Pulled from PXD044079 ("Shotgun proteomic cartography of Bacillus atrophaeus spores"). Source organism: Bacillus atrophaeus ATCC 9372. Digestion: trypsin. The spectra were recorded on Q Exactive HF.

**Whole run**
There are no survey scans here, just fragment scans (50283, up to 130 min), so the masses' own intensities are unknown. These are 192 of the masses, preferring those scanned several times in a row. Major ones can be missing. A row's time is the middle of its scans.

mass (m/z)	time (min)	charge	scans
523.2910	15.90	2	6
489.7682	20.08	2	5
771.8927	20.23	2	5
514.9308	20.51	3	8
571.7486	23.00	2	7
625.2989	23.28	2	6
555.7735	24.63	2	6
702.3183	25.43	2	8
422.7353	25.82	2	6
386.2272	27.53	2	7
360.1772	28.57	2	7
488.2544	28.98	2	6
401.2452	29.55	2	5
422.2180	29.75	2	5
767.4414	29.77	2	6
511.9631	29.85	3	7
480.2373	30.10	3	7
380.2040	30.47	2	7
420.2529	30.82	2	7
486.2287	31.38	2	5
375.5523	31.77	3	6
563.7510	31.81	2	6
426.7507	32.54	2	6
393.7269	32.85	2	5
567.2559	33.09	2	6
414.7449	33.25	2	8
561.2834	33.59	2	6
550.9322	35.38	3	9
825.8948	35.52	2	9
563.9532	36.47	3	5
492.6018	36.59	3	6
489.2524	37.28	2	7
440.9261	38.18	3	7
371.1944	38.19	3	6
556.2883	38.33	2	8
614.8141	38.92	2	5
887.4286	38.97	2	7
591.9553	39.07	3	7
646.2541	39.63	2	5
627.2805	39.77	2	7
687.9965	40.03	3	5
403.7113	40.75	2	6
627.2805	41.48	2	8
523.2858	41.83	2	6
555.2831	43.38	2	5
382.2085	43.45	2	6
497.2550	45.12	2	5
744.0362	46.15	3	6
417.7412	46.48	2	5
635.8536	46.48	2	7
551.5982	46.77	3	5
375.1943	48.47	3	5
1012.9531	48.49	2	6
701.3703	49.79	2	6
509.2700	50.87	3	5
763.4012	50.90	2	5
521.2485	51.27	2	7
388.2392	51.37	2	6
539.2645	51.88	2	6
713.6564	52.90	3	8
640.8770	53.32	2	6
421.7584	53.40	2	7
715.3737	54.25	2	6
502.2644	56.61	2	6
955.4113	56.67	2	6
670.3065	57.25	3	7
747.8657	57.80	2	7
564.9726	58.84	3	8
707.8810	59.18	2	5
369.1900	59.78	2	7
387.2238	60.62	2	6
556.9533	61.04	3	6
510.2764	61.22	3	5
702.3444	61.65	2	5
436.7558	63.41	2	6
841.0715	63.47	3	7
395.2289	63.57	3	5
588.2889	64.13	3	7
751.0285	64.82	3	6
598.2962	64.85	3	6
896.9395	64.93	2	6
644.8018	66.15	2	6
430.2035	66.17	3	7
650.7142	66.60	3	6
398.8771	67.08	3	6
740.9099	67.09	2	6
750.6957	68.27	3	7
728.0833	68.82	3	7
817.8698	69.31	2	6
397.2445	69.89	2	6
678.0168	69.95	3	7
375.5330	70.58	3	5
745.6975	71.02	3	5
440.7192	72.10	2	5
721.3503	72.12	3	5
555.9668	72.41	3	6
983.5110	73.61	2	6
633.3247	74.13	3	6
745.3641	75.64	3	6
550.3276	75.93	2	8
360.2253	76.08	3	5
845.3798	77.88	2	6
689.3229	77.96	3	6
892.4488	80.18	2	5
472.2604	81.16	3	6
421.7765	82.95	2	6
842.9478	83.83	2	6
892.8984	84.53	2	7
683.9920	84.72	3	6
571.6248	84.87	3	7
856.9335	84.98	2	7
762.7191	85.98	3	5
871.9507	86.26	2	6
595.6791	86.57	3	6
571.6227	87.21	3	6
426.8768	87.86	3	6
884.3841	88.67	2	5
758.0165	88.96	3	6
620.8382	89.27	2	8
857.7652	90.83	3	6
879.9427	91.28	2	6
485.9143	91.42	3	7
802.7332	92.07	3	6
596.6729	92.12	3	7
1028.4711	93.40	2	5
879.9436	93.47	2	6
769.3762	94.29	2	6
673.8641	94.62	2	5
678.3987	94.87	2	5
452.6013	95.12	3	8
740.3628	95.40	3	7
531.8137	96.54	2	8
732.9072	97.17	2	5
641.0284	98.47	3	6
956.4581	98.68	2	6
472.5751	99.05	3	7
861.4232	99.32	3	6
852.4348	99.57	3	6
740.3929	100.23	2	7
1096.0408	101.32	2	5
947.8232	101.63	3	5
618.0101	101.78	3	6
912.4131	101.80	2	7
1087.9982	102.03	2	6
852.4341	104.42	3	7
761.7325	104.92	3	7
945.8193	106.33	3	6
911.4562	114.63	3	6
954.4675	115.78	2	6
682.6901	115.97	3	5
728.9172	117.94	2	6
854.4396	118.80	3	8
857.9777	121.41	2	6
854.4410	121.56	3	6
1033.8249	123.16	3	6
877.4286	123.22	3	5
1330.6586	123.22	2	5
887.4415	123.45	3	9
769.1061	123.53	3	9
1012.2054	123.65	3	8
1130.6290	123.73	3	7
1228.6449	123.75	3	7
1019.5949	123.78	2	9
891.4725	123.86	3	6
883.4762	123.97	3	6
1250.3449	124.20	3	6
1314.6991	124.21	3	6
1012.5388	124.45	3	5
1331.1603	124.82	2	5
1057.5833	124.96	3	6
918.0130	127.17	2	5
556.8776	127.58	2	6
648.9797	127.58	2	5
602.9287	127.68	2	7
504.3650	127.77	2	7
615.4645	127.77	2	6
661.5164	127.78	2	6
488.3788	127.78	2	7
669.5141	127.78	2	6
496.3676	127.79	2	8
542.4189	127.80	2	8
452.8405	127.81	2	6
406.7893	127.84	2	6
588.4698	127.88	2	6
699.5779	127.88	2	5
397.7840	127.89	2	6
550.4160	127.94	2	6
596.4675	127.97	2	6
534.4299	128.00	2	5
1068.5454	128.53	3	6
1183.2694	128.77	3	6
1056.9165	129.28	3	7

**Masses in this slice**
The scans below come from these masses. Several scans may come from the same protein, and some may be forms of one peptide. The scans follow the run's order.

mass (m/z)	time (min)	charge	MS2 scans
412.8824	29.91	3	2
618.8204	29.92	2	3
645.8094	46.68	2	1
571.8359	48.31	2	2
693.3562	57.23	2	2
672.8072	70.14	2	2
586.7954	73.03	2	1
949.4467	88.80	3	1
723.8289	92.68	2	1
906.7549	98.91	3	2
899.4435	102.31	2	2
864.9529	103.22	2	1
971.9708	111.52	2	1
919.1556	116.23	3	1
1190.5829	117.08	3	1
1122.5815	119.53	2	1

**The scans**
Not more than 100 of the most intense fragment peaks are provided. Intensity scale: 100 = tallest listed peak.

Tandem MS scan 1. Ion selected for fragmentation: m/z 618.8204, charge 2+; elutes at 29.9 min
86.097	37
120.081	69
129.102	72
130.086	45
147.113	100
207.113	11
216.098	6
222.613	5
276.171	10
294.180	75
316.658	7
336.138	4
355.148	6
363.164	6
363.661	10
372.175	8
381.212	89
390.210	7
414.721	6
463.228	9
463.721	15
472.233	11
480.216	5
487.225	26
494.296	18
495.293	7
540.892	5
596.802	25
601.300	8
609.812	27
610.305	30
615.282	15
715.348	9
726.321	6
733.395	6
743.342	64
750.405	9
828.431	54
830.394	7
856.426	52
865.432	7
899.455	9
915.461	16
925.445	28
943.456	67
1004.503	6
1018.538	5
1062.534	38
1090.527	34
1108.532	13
Suggested sequence: TNRDQQISFK (99%)
Source protein: Inner spore coat protein (BATR1942_18400, A0ABM5M311)
Labelled peaks: 147.113 y1, 381.212 y3, 294.180 y2, 129.102 y1-H2O, 120.081 F immonium, 943.456 b8, 743.342 b6, 828.431 a7, 856.426 b7, 130.086 y1-NH3, 1062.534 a9, 86.097 L/I immonium, 1090.527 b9, 610.305 p-NH3^2, 925.445 b8-H2O, 609.812 p-H2O^2, 487.225 b4, 494.296 y4, 915.461 a8, 615.282 b5, 463.721 b8-NH3^2, 472.233 b8^2, 363.661 b6-NH3^2, 276.171 y2-H2O, 715.348 a6, 463.228 b8-H2O^2, 372.175 b6^2, 865.432 y7, 726.321 b6-NH3, 216.098 b2

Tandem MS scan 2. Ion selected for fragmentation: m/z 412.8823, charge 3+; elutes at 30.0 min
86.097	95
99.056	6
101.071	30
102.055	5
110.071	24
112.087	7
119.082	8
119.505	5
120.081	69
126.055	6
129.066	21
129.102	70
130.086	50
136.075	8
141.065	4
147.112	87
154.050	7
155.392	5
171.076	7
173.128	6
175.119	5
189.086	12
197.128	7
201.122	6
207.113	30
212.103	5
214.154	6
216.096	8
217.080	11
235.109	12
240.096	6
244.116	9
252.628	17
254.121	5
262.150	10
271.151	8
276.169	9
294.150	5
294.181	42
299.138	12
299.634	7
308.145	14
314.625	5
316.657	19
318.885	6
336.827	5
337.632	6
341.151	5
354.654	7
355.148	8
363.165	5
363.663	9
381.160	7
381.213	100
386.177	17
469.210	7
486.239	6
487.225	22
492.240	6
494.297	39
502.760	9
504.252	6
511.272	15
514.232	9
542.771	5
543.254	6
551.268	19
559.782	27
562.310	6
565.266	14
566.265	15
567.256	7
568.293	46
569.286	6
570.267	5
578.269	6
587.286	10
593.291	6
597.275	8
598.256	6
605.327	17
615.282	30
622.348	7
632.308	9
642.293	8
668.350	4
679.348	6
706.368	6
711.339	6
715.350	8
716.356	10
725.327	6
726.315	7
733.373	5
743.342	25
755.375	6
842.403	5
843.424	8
Same neutral mass as scan 1, at another charge and at about the same time. The peaks in common include that scan's b2, b4, b5, b6, y1, y2, y3 and y4.
Suggested sequence: TNRDQQISFK (99%)
Source protein: Inner spore coat protein (BATR1942_18400, A0ABM5M311)
Labelled peaks: 381.213 y3, 86.097 L/I immonium, 147.112 y1, 129.102 y1-H2O, 120.081 F immonium, 130.086 y1-NH3, 568.293 y9^2, 294.181 y2, 494.297 y4, 615.282 b5, 101.071 Q immonium, 559.782 y9-NH3^2, 743.342 b6, 487.225 b4, 605.327 y5-NH3, 386.177 int(NRD), 511.272 y8^2, 308.145 b5^2, 299.138 b5-H2O^2, 235.109 b4-H2O^2, 587.286 a5, 363.663 b6-NH3^2, 502.760 y8-NH3^2, 244.116 b4^2, 514.232 int(NRDQ), 276.169 y2-H2O, 715.350 a6, 597.275 b5-H2O, 216.096 b2, 271.151 int(NR), 299.634 b5-NH3^2, 622.348 y5, 726.315 b6-NH3, 112.087 R-NH3 immonium, 469.210 b4-H2O, 173.128 int(IS-CO), 598.256 b5-NH3, 201.122 int(IS), 725.327 b6-H2O, 363.165 b6-H2O^2

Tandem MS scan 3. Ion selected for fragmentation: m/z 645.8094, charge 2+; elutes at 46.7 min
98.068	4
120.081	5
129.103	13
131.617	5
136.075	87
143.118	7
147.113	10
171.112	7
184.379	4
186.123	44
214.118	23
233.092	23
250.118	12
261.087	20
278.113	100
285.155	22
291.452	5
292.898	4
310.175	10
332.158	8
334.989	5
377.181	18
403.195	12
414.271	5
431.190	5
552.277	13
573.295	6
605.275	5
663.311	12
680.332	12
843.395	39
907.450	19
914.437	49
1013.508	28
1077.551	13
Suggested sequence: YNVAYQNQYK (99%)
Source protein: Inner spore coat protein (BATR1942_18400, A0ABM5M311)
Labelled peaks: 278.113 b2, 136.075 Y immonium, 914.437 y7, 186.123 int(NV-CO), 843.395 y6, 1013.508 y8, 214.118 int(NV), 285.155 int(NVA), 261.087 b2-NH3, 377.181 b3, 129.103 y1-H2O, 552.277 y4, 680.332 y5, 663.311 y5-NH3, 250.118 a2, 310.175 y2, 147.113 y1, 332.158 y5-NH3^2, 143.118 int(VA-CO), 171.112 int(VA), 431.190 b4-NH3

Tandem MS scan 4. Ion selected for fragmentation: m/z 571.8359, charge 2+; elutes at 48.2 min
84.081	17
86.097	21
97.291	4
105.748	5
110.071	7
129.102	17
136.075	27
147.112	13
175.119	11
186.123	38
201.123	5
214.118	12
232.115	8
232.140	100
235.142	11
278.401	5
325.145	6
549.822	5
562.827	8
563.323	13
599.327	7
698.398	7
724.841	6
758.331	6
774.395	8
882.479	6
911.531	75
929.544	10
Suggested sequence: NVTLVIRDGR (90%)
Source protein: Inner spore coat protein (BATR1942_18400, A0ABM5M311)
Labelled peaks: 232.140 y2, 911.531 b8, 186.123 a2, 86.097 L/I immonium, 563.323 p-NH3^2, 214.118 b2, 175.119 y1, 929.544 y8, 562.827 p-H2O^2, 599.327 y5-NH3, 698.398 y6-NH3, 201.123 int(VT)

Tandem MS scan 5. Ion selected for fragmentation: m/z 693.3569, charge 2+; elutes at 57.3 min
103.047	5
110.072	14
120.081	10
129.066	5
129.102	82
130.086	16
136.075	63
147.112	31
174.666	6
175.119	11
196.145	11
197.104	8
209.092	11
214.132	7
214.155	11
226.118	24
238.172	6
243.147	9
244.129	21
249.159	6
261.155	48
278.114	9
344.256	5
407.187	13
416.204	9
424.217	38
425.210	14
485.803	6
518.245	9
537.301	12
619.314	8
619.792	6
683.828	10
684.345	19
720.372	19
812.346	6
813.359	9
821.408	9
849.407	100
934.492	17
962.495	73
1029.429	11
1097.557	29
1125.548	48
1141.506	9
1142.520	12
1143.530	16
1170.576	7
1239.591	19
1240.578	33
Suggested sequence: GREYLTEIYNK (99%)
Source protein: Inner spore coat protein (BATR1942_18400, A0ABM5M311)
Labelled peaks: 849.407 b7, 129.102 y1-H2O, 962.495 b8, 136.075 Y immonium, 1125.548 b9, 261.155 y2, 424.217 y3, 147.112 y1, 1097.557 a9, 244.129 y2-NH3, 684.345 p-H2O^2, 1239.591 b10, 720.372 b6, 934.492 a8, 130.086 y1-NH3, 425.210 b7^2, 407.187 y3-NH3, 537.301 y4, 278.114 int(YN), 416.204 b7-H2O^2, 821.408 a7, 197.104 b2-NH3, 619.314 b5, 214.132 b2

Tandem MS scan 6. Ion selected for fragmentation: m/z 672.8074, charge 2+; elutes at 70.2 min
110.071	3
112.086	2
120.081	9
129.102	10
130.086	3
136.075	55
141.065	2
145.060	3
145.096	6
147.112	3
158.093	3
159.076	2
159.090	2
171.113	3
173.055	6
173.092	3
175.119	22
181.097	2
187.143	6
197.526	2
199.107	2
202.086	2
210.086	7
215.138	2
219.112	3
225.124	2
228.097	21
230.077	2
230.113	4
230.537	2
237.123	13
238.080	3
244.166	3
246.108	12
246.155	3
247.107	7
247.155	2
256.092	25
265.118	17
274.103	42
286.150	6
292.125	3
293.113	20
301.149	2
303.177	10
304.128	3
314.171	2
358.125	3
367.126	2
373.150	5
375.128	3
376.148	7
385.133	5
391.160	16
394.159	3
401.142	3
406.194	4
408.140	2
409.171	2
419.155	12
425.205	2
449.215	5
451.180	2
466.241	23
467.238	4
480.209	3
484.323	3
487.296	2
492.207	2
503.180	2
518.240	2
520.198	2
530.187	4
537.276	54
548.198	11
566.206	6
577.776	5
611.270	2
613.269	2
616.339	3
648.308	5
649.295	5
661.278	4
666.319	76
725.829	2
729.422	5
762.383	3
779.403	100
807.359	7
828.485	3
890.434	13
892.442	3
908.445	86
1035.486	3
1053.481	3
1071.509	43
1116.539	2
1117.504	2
Suggested sequence: DGTYELEAYQR (99%)
Source protein: Inner spore coat protein (BATR1942_18400, A0ABM5M311)
Labelled peaks: 779.403 y6, 908.445 y7, 666.319 y5, 136.075 Y immonium, 537.276 y4, 1071.509 y8, 274.103 b3, 256.092 b3-H2O, 466.241 y3, 175.119 y1, 293.113 int(YE), 265.118 int(TY), 890.434 y7-H2O, 237.123 int(TY-CO), 419.155 b4-H2O, 246.108 a3, 548.198 b5-H2O, 303.177 y2, 247.107 int(TY-H2O), 376.148 int(TYE-H2O), 566.206 b5, 286.150 y2-NH3, 173.055 b2, 648.308 y5-H2O, 577.776 y9-H2O^2, 449.215 y3-NH3, 649.295 y5-NH3, 406.194 int(YEL), 661.278 b6-H2O, 762.383 y6-NH3, 145.060 a2, 394.159 int(TYE), 158.093 y1-NH3, 159.076 int(GT), 112.086 R-NH3 immonium, 451.180 int(GTYE), 492.207 int(EAYQ), 141.065 int(GT-H2O), 314.171 int(LEA)

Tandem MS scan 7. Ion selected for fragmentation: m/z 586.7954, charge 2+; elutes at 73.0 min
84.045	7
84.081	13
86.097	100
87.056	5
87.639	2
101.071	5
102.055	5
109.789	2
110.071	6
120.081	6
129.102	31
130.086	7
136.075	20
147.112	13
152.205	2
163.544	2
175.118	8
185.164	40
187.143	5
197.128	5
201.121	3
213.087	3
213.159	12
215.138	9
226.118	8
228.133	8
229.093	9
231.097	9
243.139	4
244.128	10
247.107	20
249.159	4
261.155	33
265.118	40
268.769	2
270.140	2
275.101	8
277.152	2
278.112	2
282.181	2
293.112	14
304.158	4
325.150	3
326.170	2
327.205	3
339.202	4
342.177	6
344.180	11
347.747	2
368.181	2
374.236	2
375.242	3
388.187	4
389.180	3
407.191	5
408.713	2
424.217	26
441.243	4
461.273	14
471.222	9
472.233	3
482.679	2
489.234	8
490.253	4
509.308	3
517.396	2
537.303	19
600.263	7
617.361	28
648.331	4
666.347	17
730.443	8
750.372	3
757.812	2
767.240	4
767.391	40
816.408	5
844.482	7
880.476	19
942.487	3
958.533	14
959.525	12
Against scan 5, this peptide measures about 213.12 Da lighter. The peaks in common include that scan's y1, y2, y3 and y4.
Suggested sequence: EYLTEIYNK (99%)
Source protein: Inner spore coat protein (BATR1942_18400, A0ABM5M311)
Labelled peaks: 86.097 L/I immonium, 265.118 a2, 767.391 y6, 261.155 y2, 129.102 y1-H2O, 424.217 y3, 136.075 Y immonium, 537.303 y4, 880.476 y7, 666.347 y5, 293.112 b2, 84.081 K-NH3 immonium, 147.112 y1, 344.180 int(LTE), 244.128 y2-NH3, 215.138 int(LT), 231.097 int(TE), 275.101 b2-H2O, 489.234 b4-H2O, 84.045 E-H2O immonium, 130.086 y1-NH3, 102.055 a1, 407.191 y3-NH3, 197.128 int(LT-H2O), 87.056 N immonium, 187.143 int(LT-CO), 388.187 b3-H2O, 648.331 y5-H2O, 249.159 int(YL-CO), 213.087 int(TE-H2O), 750.372 y6-NH3, 277.152 int(YL), 326.170 int(LTE-H2O), 278.112 int(YN)

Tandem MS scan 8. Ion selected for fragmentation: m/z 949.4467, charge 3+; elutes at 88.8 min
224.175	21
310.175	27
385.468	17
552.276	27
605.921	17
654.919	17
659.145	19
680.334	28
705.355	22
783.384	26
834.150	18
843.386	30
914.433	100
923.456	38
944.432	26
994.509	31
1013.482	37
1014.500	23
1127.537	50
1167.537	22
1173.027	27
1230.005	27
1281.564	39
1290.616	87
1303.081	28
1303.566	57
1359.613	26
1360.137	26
Relative to scan 3, this peptide measures about 1555.71 Da heavier. The peaks in common include that scan's y2, y4, y5, y6 and y7.
Suggested sequence: KIFNSDAFNEDFKYNVAYQNQYK (90%)
Source protein: Inner spore coat protein (BATR1942_18400, A0ABM5M311)
Labelled peaks: 914.433 y7, 1290.616 y10, 1127.537 y9, 1281.564 b11, 923.456 b8, 843.386 y6, 1303.081 y21^2, 680.334 y5, 552.276 y4, 310.175 y2, 783.384 y12^2, 1359.613 y22^2, 705.355 b6, 224.175 b2-H2O

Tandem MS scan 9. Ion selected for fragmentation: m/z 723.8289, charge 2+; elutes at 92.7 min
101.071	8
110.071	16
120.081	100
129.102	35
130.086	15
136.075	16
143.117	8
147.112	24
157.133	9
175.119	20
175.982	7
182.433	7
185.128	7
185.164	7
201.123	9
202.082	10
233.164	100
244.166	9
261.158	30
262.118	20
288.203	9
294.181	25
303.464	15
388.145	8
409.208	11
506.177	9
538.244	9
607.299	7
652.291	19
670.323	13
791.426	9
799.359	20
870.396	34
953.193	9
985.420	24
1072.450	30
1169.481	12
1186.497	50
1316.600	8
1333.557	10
Suggested sequence: IFNSDAFNEDFK (99%)
Source protein: Inner spore coat protein (BATR1942_18400, A0ABM5M311)
Labelled peaks: 233.164 a2, 120.081 F immonium, 1186.497 y10, 129.102 y1-H2O, 870.396 y7, 261.158 b2, 1072.450 y9, 294.181 y2, 147.112 y1, 985.420 y8, 262.118 int(FN), 799.359 y6, 652.291 y5, 130.086 y1-NH3, 1169.481 y10-NH3, 409.208 y3, 202.082 int(NS), 1333.557 y11, 538.244 y4, 388.145 int(NSDA)

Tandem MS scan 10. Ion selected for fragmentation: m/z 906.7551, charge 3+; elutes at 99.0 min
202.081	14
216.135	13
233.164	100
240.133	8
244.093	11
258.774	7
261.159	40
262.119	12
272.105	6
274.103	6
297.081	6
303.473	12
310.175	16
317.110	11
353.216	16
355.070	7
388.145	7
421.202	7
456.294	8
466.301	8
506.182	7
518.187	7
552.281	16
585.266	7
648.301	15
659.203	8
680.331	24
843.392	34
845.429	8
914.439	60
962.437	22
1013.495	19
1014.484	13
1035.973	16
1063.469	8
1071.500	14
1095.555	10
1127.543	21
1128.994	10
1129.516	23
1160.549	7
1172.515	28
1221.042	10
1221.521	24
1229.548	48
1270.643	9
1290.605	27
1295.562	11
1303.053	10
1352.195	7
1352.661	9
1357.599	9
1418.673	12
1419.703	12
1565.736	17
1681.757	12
Against scan 8, the neutral mass is about 128.07 Da lighter. The peaks in common include scan 8's y2, y4, y5, y6, y7, y9 and y10.
Suggested sequence: IFNSDAFNEDFKYNVAYQNQYK (99%)
Source protein: Inner spore coat protein (BATR1942_18400, A0ABM5M311)
Labelled peaks: 233.164 a2, 914.439 y7, 1229.548 y20^2, 261.159 b2, 843.392 y6, 1172.515 y19^2, 1290.605 y10, 680.331 y5, 962.437 y15^2, 1127.543 y9, 1013.495 y8, 310.175 y2, 1035.973 y16^2, 552.281 y4, 648.301 b6, 1071.500 y17^2, 202.081 int(NS), 262.119 int(FN), 244.093 int(NE), 317.110 int(NSD), 1221.042 y20-NH3^2, 1128.994 y18^2, 421.202 y3-NH3, 388.145 int(NSDA), 506.182 int(FNED), 274.103 int(SDA)

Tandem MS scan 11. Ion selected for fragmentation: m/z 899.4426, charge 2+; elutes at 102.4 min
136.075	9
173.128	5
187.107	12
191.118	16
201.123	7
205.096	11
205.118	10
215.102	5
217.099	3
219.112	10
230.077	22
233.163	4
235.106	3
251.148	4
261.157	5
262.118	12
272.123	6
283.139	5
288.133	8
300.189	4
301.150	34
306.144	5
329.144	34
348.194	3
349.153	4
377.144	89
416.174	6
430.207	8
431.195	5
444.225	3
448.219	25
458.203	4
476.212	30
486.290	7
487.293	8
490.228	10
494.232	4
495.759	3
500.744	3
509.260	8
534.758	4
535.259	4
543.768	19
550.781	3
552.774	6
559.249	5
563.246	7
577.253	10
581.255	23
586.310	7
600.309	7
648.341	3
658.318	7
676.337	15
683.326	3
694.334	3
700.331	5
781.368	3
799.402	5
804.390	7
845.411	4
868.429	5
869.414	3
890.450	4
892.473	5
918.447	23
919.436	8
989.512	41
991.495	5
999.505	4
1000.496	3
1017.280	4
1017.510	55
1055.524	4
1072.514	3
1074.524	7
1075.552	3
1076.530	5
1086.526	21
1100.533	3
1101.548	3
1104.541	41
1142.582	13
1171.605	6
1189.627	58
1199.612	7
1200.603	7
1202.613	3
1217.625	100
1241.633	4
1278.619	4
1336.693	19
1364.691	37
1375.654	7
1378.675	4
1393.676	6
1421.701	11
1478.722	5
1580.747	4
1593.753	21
Suggested sequence: AFSVDRQNVSIFGGDVS (99%)
Source protein: Inner spore coat protein (BATR1942_18400, A0ABM5M311)
Labelled peaks: 1217.625 b11, 377.144 int(FGGD), 1189.627 a11, 1017.510 b9, 989.512 a9, 1104.541 b10, 1364.691 b12, 301.150 int(NVS), 329.144 int(GGDV), 581.255 y6, 918.447 b8, 230.077 int(GGD), 1086.526 b10-H2O, 1593.753 b15, 543.768 b10-H2O^2, 1336.693 a12, 191.118 a2, 676.337 b6, 262.118 int(FGG), 187.107 y2-H2O, 205.096 int(FG), 1421.701 b13, 219.112 b2, 205.118 y2, 509.260 b9^2, 288.133 b3-H2O, 1200.603 b11-NH3, 201.123 int(SI), 600.309 b11-H2O^2, 563.246 y6-H2O, 1199.612 b11-H2O, 804.390 b7, 1375.654 y13-H2O, 658.318 b6-H2O, 552.774 b10^2, 1393.676 y13, 416.174 y5-H2O, 272.123 int(GDV), 1478.722 b14, 283.139 int(NVS-H2O), 261.157 int(IF), 173.128 int(SI-CO), 215.102 int(VD), 306.144 b3, 890.450 p-H2O^2, 999.505 b9-H2O, 300.189 int(VSI), 1278.619 y12, 233.163 int(IF-CO), 694.334 y7, 235.106 int(FS), 781.368 y8, 348.194 int(SIF), 1000.496 b9-NH3, 500.744 b9-NH3^2, 648.341 a6, 217.099 int(FS-H2O)

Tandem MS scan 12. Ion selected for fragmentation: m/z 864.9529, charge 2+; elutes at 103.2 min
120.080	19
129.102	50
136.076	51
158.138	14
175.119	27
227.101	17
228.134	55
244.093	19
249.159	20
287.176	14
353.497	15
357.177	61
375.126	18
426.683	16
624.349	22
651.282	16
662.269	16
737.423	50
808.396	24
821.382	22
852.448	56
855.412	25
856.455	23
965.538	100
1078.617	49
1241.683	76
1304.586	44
Suggested sequence: LNEMYILDLTYKGR (99%)
Source protein: Inner spore coat protein (BATR1942_18400, A0ABM5M311)
Labelled peaks: 965.538 y8, 1241.683 y10, 357.177 b3, 852.448 y7, 228.134 b2, 136.076 Y immonium, 737.423 y6, 1078.617 y9, 175.119 y1, 808.396 y13^2, 856.455 p-NH3^2, 624.349 y5, 244.093 int(NE), 651.282 b5

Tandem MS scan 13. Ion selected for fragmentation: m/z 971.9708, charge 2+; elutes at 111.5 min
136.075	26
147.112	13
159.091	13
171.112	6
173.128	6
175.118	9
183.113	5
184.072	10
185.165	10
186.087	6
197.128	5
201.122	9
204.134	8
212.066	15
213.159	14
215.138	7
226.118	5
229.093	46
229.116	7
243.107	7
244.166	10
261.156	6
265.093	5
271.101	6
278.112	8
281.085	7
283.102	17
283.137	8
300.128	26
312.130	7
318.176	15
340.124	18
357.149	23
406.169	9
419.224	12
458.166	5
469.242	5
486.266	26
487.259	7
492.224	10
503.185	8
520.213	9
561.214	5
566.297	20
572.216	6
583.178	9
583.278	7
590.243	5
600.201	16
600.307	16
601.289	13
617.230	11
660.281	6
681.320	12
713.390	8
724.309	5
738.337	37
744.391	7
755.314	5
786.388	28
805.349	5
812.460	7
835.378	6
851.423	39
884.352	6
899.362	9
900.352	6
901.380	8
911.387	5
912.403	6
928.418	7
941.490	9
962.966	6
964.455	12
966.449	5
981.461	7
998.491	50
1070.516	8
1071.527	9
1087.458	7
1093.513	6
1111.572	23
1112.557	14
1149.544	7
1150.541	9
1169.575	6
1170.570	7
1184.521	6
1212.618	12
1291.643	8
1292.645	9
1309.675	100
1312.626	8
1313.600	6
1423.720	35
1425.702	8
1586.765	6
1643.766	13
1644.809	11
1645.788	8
Suggested sequence: NNAGYNPTLFLGDFTGNK (99%)
Source protein: Inner spore coat protein (BATR1942_18400, A0ABM5M311)
Labelled peaks: 1309.675 y12, 998.491 y9, 229.093 b2, 851.423 y8, 738.337 y7, 1423.720 y13, 300.128 b3, 136.075 Y immonium, 1111.572 y10, 357.149 b4, 566.297 y5, 340.124 b4-NH3, 283.102 b3-NH3, 212.066 b2-NH3, 318.176 y3, 147.112 y1, 681.320 y6, 419.224 y4, 1212.618 y11, 617.230 b6-NH3, 406.169 int(NAGY), 520.213 b5, 1292.645 y12-NH3, 278.112 int(YN), 503.185 b5-NH3, 243.107 int(NAG), 215.138 int(TL), 981.461 y9-NH3, 928.418 b9-NH3, 962.966 p-H2O^2, 1586.765 y14, 171.112 int(LG), 186.087 int(NA), 261.156 y2, 197.128 int(TL-H2O)
Apparently also in the isolation window: MQNNINGEWVDSTGAEVEEVINPANGK, charge 3, m/z 972.46; its peaks: 204.134 y2, 486.266 y5, 600.307 y6, 713.390 y7, 812.460 y8, 901.380 b8, 1087.458 b9

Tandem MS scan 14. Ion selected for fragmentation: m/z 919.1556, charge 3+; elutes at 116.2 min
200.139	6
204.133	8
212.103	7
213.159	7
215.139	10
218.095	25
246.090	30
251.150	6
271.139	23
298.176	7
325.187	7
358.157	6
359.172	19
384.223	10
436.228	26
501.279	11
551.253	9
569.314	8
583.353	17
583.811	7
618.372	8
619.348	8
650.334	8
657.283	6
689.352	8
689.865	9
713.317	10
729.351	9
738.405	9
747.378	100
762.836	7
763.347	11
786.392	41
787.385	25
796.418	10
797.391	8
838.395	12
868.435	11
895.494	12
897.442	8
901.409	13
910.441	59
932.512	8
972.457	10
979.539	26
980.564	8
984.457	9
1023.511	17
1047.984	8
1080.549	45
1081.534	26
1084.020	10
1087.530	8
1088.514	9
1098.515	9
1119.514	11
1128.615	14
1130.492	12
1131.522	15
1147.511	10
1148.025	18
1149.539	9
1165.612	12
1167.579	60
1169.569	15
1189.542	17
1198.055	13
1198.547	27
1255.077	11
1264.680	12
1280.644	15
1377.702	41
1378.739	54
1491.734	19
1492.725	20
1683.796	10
Suggested sequence: NGVLKAPIEGWVNPLSGLYPVDFNR (99%)
Source protein: Inner spore coat protein (BATR1942_18400, A0ABM5M311)
Labelled peaks: 747.378 y6, 1167.579 y10, 910.441 y7, 1378.739 b13, 1080.549 y9, 1377.702 y12, 979.539 b10, 436.228 y3, 787.385 y14-NH3^2, 271.139 b3, 1492.725 y13 isotope, 1491.734 y13, 1023.511 y8, 583.353 b6, 1280.644 y11, 1165.612 b11, 1264.680 b12, 384.223 b4, 689.865 b13^2, 1149.539 y10-H2O, 551.253 y4, 729.351 y6-H2O, 738.405 b14^2, 650.334 y5, 689.352 y12^2, 212.103 int(NP), 213.159 int(VL), 298.176 int(PLS), 325.187 int(NPL), 200.139 int(KA)

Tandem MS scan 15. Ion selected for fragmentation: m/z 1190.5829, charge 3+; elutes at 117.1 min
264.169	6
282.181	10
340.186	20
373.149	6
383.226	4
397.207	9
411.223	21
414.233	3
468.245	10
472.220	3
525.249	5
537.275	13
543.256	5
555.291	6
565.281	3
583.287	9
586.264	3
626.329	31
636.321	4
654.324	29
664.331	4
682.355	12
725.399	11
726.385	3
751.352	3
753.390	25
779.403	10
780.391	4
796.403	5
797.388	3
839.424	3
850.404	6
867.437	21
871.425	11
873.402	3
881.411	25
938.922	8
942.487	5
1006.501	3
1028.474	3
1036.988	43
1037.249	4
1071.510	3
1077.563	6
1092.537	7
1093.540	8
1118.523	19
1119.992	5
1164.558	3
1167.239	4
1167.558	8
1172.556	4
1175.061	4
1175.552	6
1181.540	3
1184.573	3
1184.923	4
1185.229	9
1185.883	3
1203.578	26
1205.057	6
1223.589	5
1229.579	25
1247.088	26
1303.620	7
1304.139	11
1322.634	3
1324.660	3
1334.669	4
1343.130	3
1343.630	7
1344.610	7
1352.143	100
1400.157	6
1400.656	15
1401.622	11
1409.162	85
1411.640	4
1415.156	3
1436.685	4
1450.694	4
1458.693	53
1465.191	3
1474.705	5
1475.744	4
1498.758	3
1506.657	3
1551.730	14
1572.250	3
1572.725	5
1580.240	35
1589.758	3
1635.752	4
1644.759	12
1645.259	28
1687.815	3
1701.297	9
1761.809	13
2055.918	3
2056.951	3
Against scan 6, this peptide measures about 2225.13 Da heavier. Shared peaks include scan 6's y4, y6 and y8.
Suggested sequence: APIEGWVNPLSGLYPVDFNRDGTYELEAYQR (99%)
Source protein: Inner spore coat protein (BATR1942_18400, A0ABM5M311)
Labelled peaks: 1352.143 y23^2, 1409.162 y24^2, 1458.693 y25^2, 1036.988 y17^2, 1580.240 y27^2, 626.329 a6, 654.324 b6, 1645.259 y28^2 isotope, 1247.088 y21^2, 1203.578 y20^2, 753.390 b7, 1229.579 y10, 881.411 y14^2, 867.437 b8, 411.223 b4, 340.186 int(PIE), 1118.523 y18^2, 1400.656 y24-NH3^2, 1551.730 y26^2, 1761.809 y14, 537.275 y4, 1644.759 y28^2, 682.355 int(PIEGWV), 725.399 a7, 779.403 y6, 468.245 b5, 282.181 b3, 397.207 int(PIEG), 583.287 int(PIEGW), 1701.297 y29^2, 938.922 y15^2, 1344.610 y11, 1303.620 y22^2, 1343.630 y23-NH3^2, 1077.563 b10, 373.149 int(EGW), 1400.157 y24-H2O^2, 264.169 b3-H2O, 850.404 b8-NH3, 1172.556 y9, 1175.061 y19^2, 383.226 a4, 636.321 b6-H2O, 1184.923 p-NH3^3, 1635.752 y28-H2O^2, 2055.918 y17-NH3, 1071.510 y8, 1028.474 y17-NH3^2, 1343.130 y23-H2O^2, 1322.634 b24-H2O^2, 1184.573 p-H2O^3, 472.220 int(EGWV)

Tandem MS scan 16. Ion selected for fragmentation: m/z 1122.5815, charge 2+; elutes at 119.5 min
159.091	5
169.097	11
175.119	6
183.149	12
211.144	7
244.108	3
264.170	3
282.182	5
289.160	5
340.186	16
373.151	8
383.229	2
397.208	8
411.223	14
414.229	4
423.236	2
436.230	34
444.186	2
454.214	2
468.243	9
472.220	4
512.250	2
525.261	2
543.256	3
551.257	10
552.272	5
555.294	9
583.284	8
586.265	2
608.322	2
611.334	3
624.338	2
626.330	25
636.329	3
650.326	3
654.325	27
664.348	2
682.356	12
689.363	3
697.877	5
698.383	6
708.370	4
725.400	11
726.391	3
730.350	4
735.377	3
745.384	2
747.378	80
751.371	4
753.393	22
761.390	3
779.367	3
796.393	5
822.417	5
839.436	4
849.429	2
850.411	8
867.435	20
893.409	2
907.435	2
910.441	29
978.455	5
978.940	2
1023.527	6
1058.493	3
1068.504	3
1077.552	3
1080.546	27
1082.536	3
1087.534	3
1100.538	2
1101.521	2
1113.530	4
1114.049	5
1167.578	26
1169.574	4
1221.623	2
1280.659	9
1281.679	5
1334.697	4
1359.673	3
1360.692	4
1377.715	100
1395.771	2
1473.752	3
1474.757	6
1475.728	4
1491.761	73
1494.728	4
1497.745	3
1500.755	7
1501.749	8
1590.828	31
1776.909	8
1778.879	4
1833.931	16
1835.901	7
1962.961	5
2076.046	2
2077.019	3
Compared with scan 14, the neutral mass is about 511.30 Da lighter. The peaks in common include scan 14's y7, y8, y9, y10, y11, y12, y12^2 and y13. Moved by the same mass: scan 14's b10 to 468.243 (b5 here), b11 to 654.325 (b6 here), b12 to 753.393 (b7 here), b13 to 867.435 (b8 here).
Suggested sequence: APIEGWVNPLSGLYPVDFNR (99%)
Source protein: Inner spore coat protein (BATR1942_18400, A0ABM5M311)
Labelled peaks: 1377.715 y12, 747.378 y6, 1491.761 y13, 436.230 y3, 1590.828 y14, 910.441 y7, 1080.546 y9, 654.325 b6, 1167.578 y10, 626.330 a6, 753.393 b7, 867.435 b8, 340.186 int(PIE), 1833.931 y16, 411.223 b4, 183.149 int(PI-CO), 682.356 int(PIEGWV), 725.400 a7, 169.097 b2, 551.257 y4, 468.243 b5, 1280.659 y11, 583.284 int(PIEGW), 397.208 int(PIEG), 850.411 b8-NH3, 1776.909 y15, 373.151 int(EGW), 211.144 int(PI), 175.119 y1, 1023.527 y8, 1962.961 y17, 282.182 b3, 289.160 y2, 159.091 W immonium, 839.436 a8, 730.350 y6-NH3, 472.220 int(EGWV), 1360.692 y12-NH3, 1473.752 y13-H2O, 735.377 b7-H2O, 264.170 b3-H2O, 650.326 y5, 244.108 int(GW), 689.363 y12^2, 383.229 a4, 893.409 y7-NH3, 2076.046 y18, 1221.623 b12, 849.429 b8-H2O

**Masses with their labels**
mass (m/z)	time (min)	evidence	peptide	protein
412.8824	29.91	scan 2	TNRDQQISFK	Inner spore coat protein (A0ABM5M311)
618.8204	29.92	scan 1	TNRDQQISFK	Inner spore coat protein (A0ABM5M311)
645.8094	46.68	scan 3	YNVAYQNQYK	Inner spore coat protein (A0ABM5M311)
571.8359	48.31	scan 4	NVTLVIRDGR	Inner spore coat protein (A0ABM5M311)
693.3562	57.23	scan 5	GREYLTEIYNK	Inner spore coat protein (A0ABM5M311)
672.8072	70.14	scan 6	DGTYELEAYQR	Inner spore coat protein (A0ABM5M311)
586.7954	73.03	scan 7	EYLTEIYNK	Inner spore coat protein (A0ABM5M311)
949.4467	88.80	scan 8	KIFNSDAFNEDFKYNVAYQNQYK	Inner spore coat protein (A0ABM5M311)
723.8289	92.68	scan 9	IFNSDAFNEDFK	Inner spore coat protein (A0ABM5M311)
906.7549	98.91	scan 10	IFNSDAFNEDFKYNVAYQNQYK	Inner spore coat protein (A0ABM5M311)
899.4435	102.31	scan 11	AFSVDRQNVSIFGGDVS	Inner spore coat protein (A0ABM5M311)
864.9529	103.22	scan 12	LNEMYILDLTYKGR	Inner spore coat protein (A0ABM5M311)
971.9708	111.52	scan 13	NNAGYNPTLFLGDFTGNK	Inner spore coat protein (A0ABM5M311)
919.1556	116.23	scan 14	NGVLKAPIEGWVNPLSGLYPVDFNR	Inner spore coat protein (A0ABM5M311)
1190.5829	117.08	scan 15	APIEGWVNPLSGLYPVDFNRDGTYELEAYQR	Inner spore coat protein (A0ABM5M311)
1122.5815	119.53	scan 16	APIEGWVNPLSGLYPVDFNR	Inner spore coat protein (A0ABM5M311)

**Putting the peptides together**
- Scans 1, 2, 3, 4, 5, 6, 7, 8, 9, 10, 11, 12, 13, 14, 15 and 16: 15 peptides of Inner spore coat protein (BATR1942_18400, A0ABM5M311). These scans cover residues 106-143, 174-196, 204-262 and 285-301 of its 301 residues.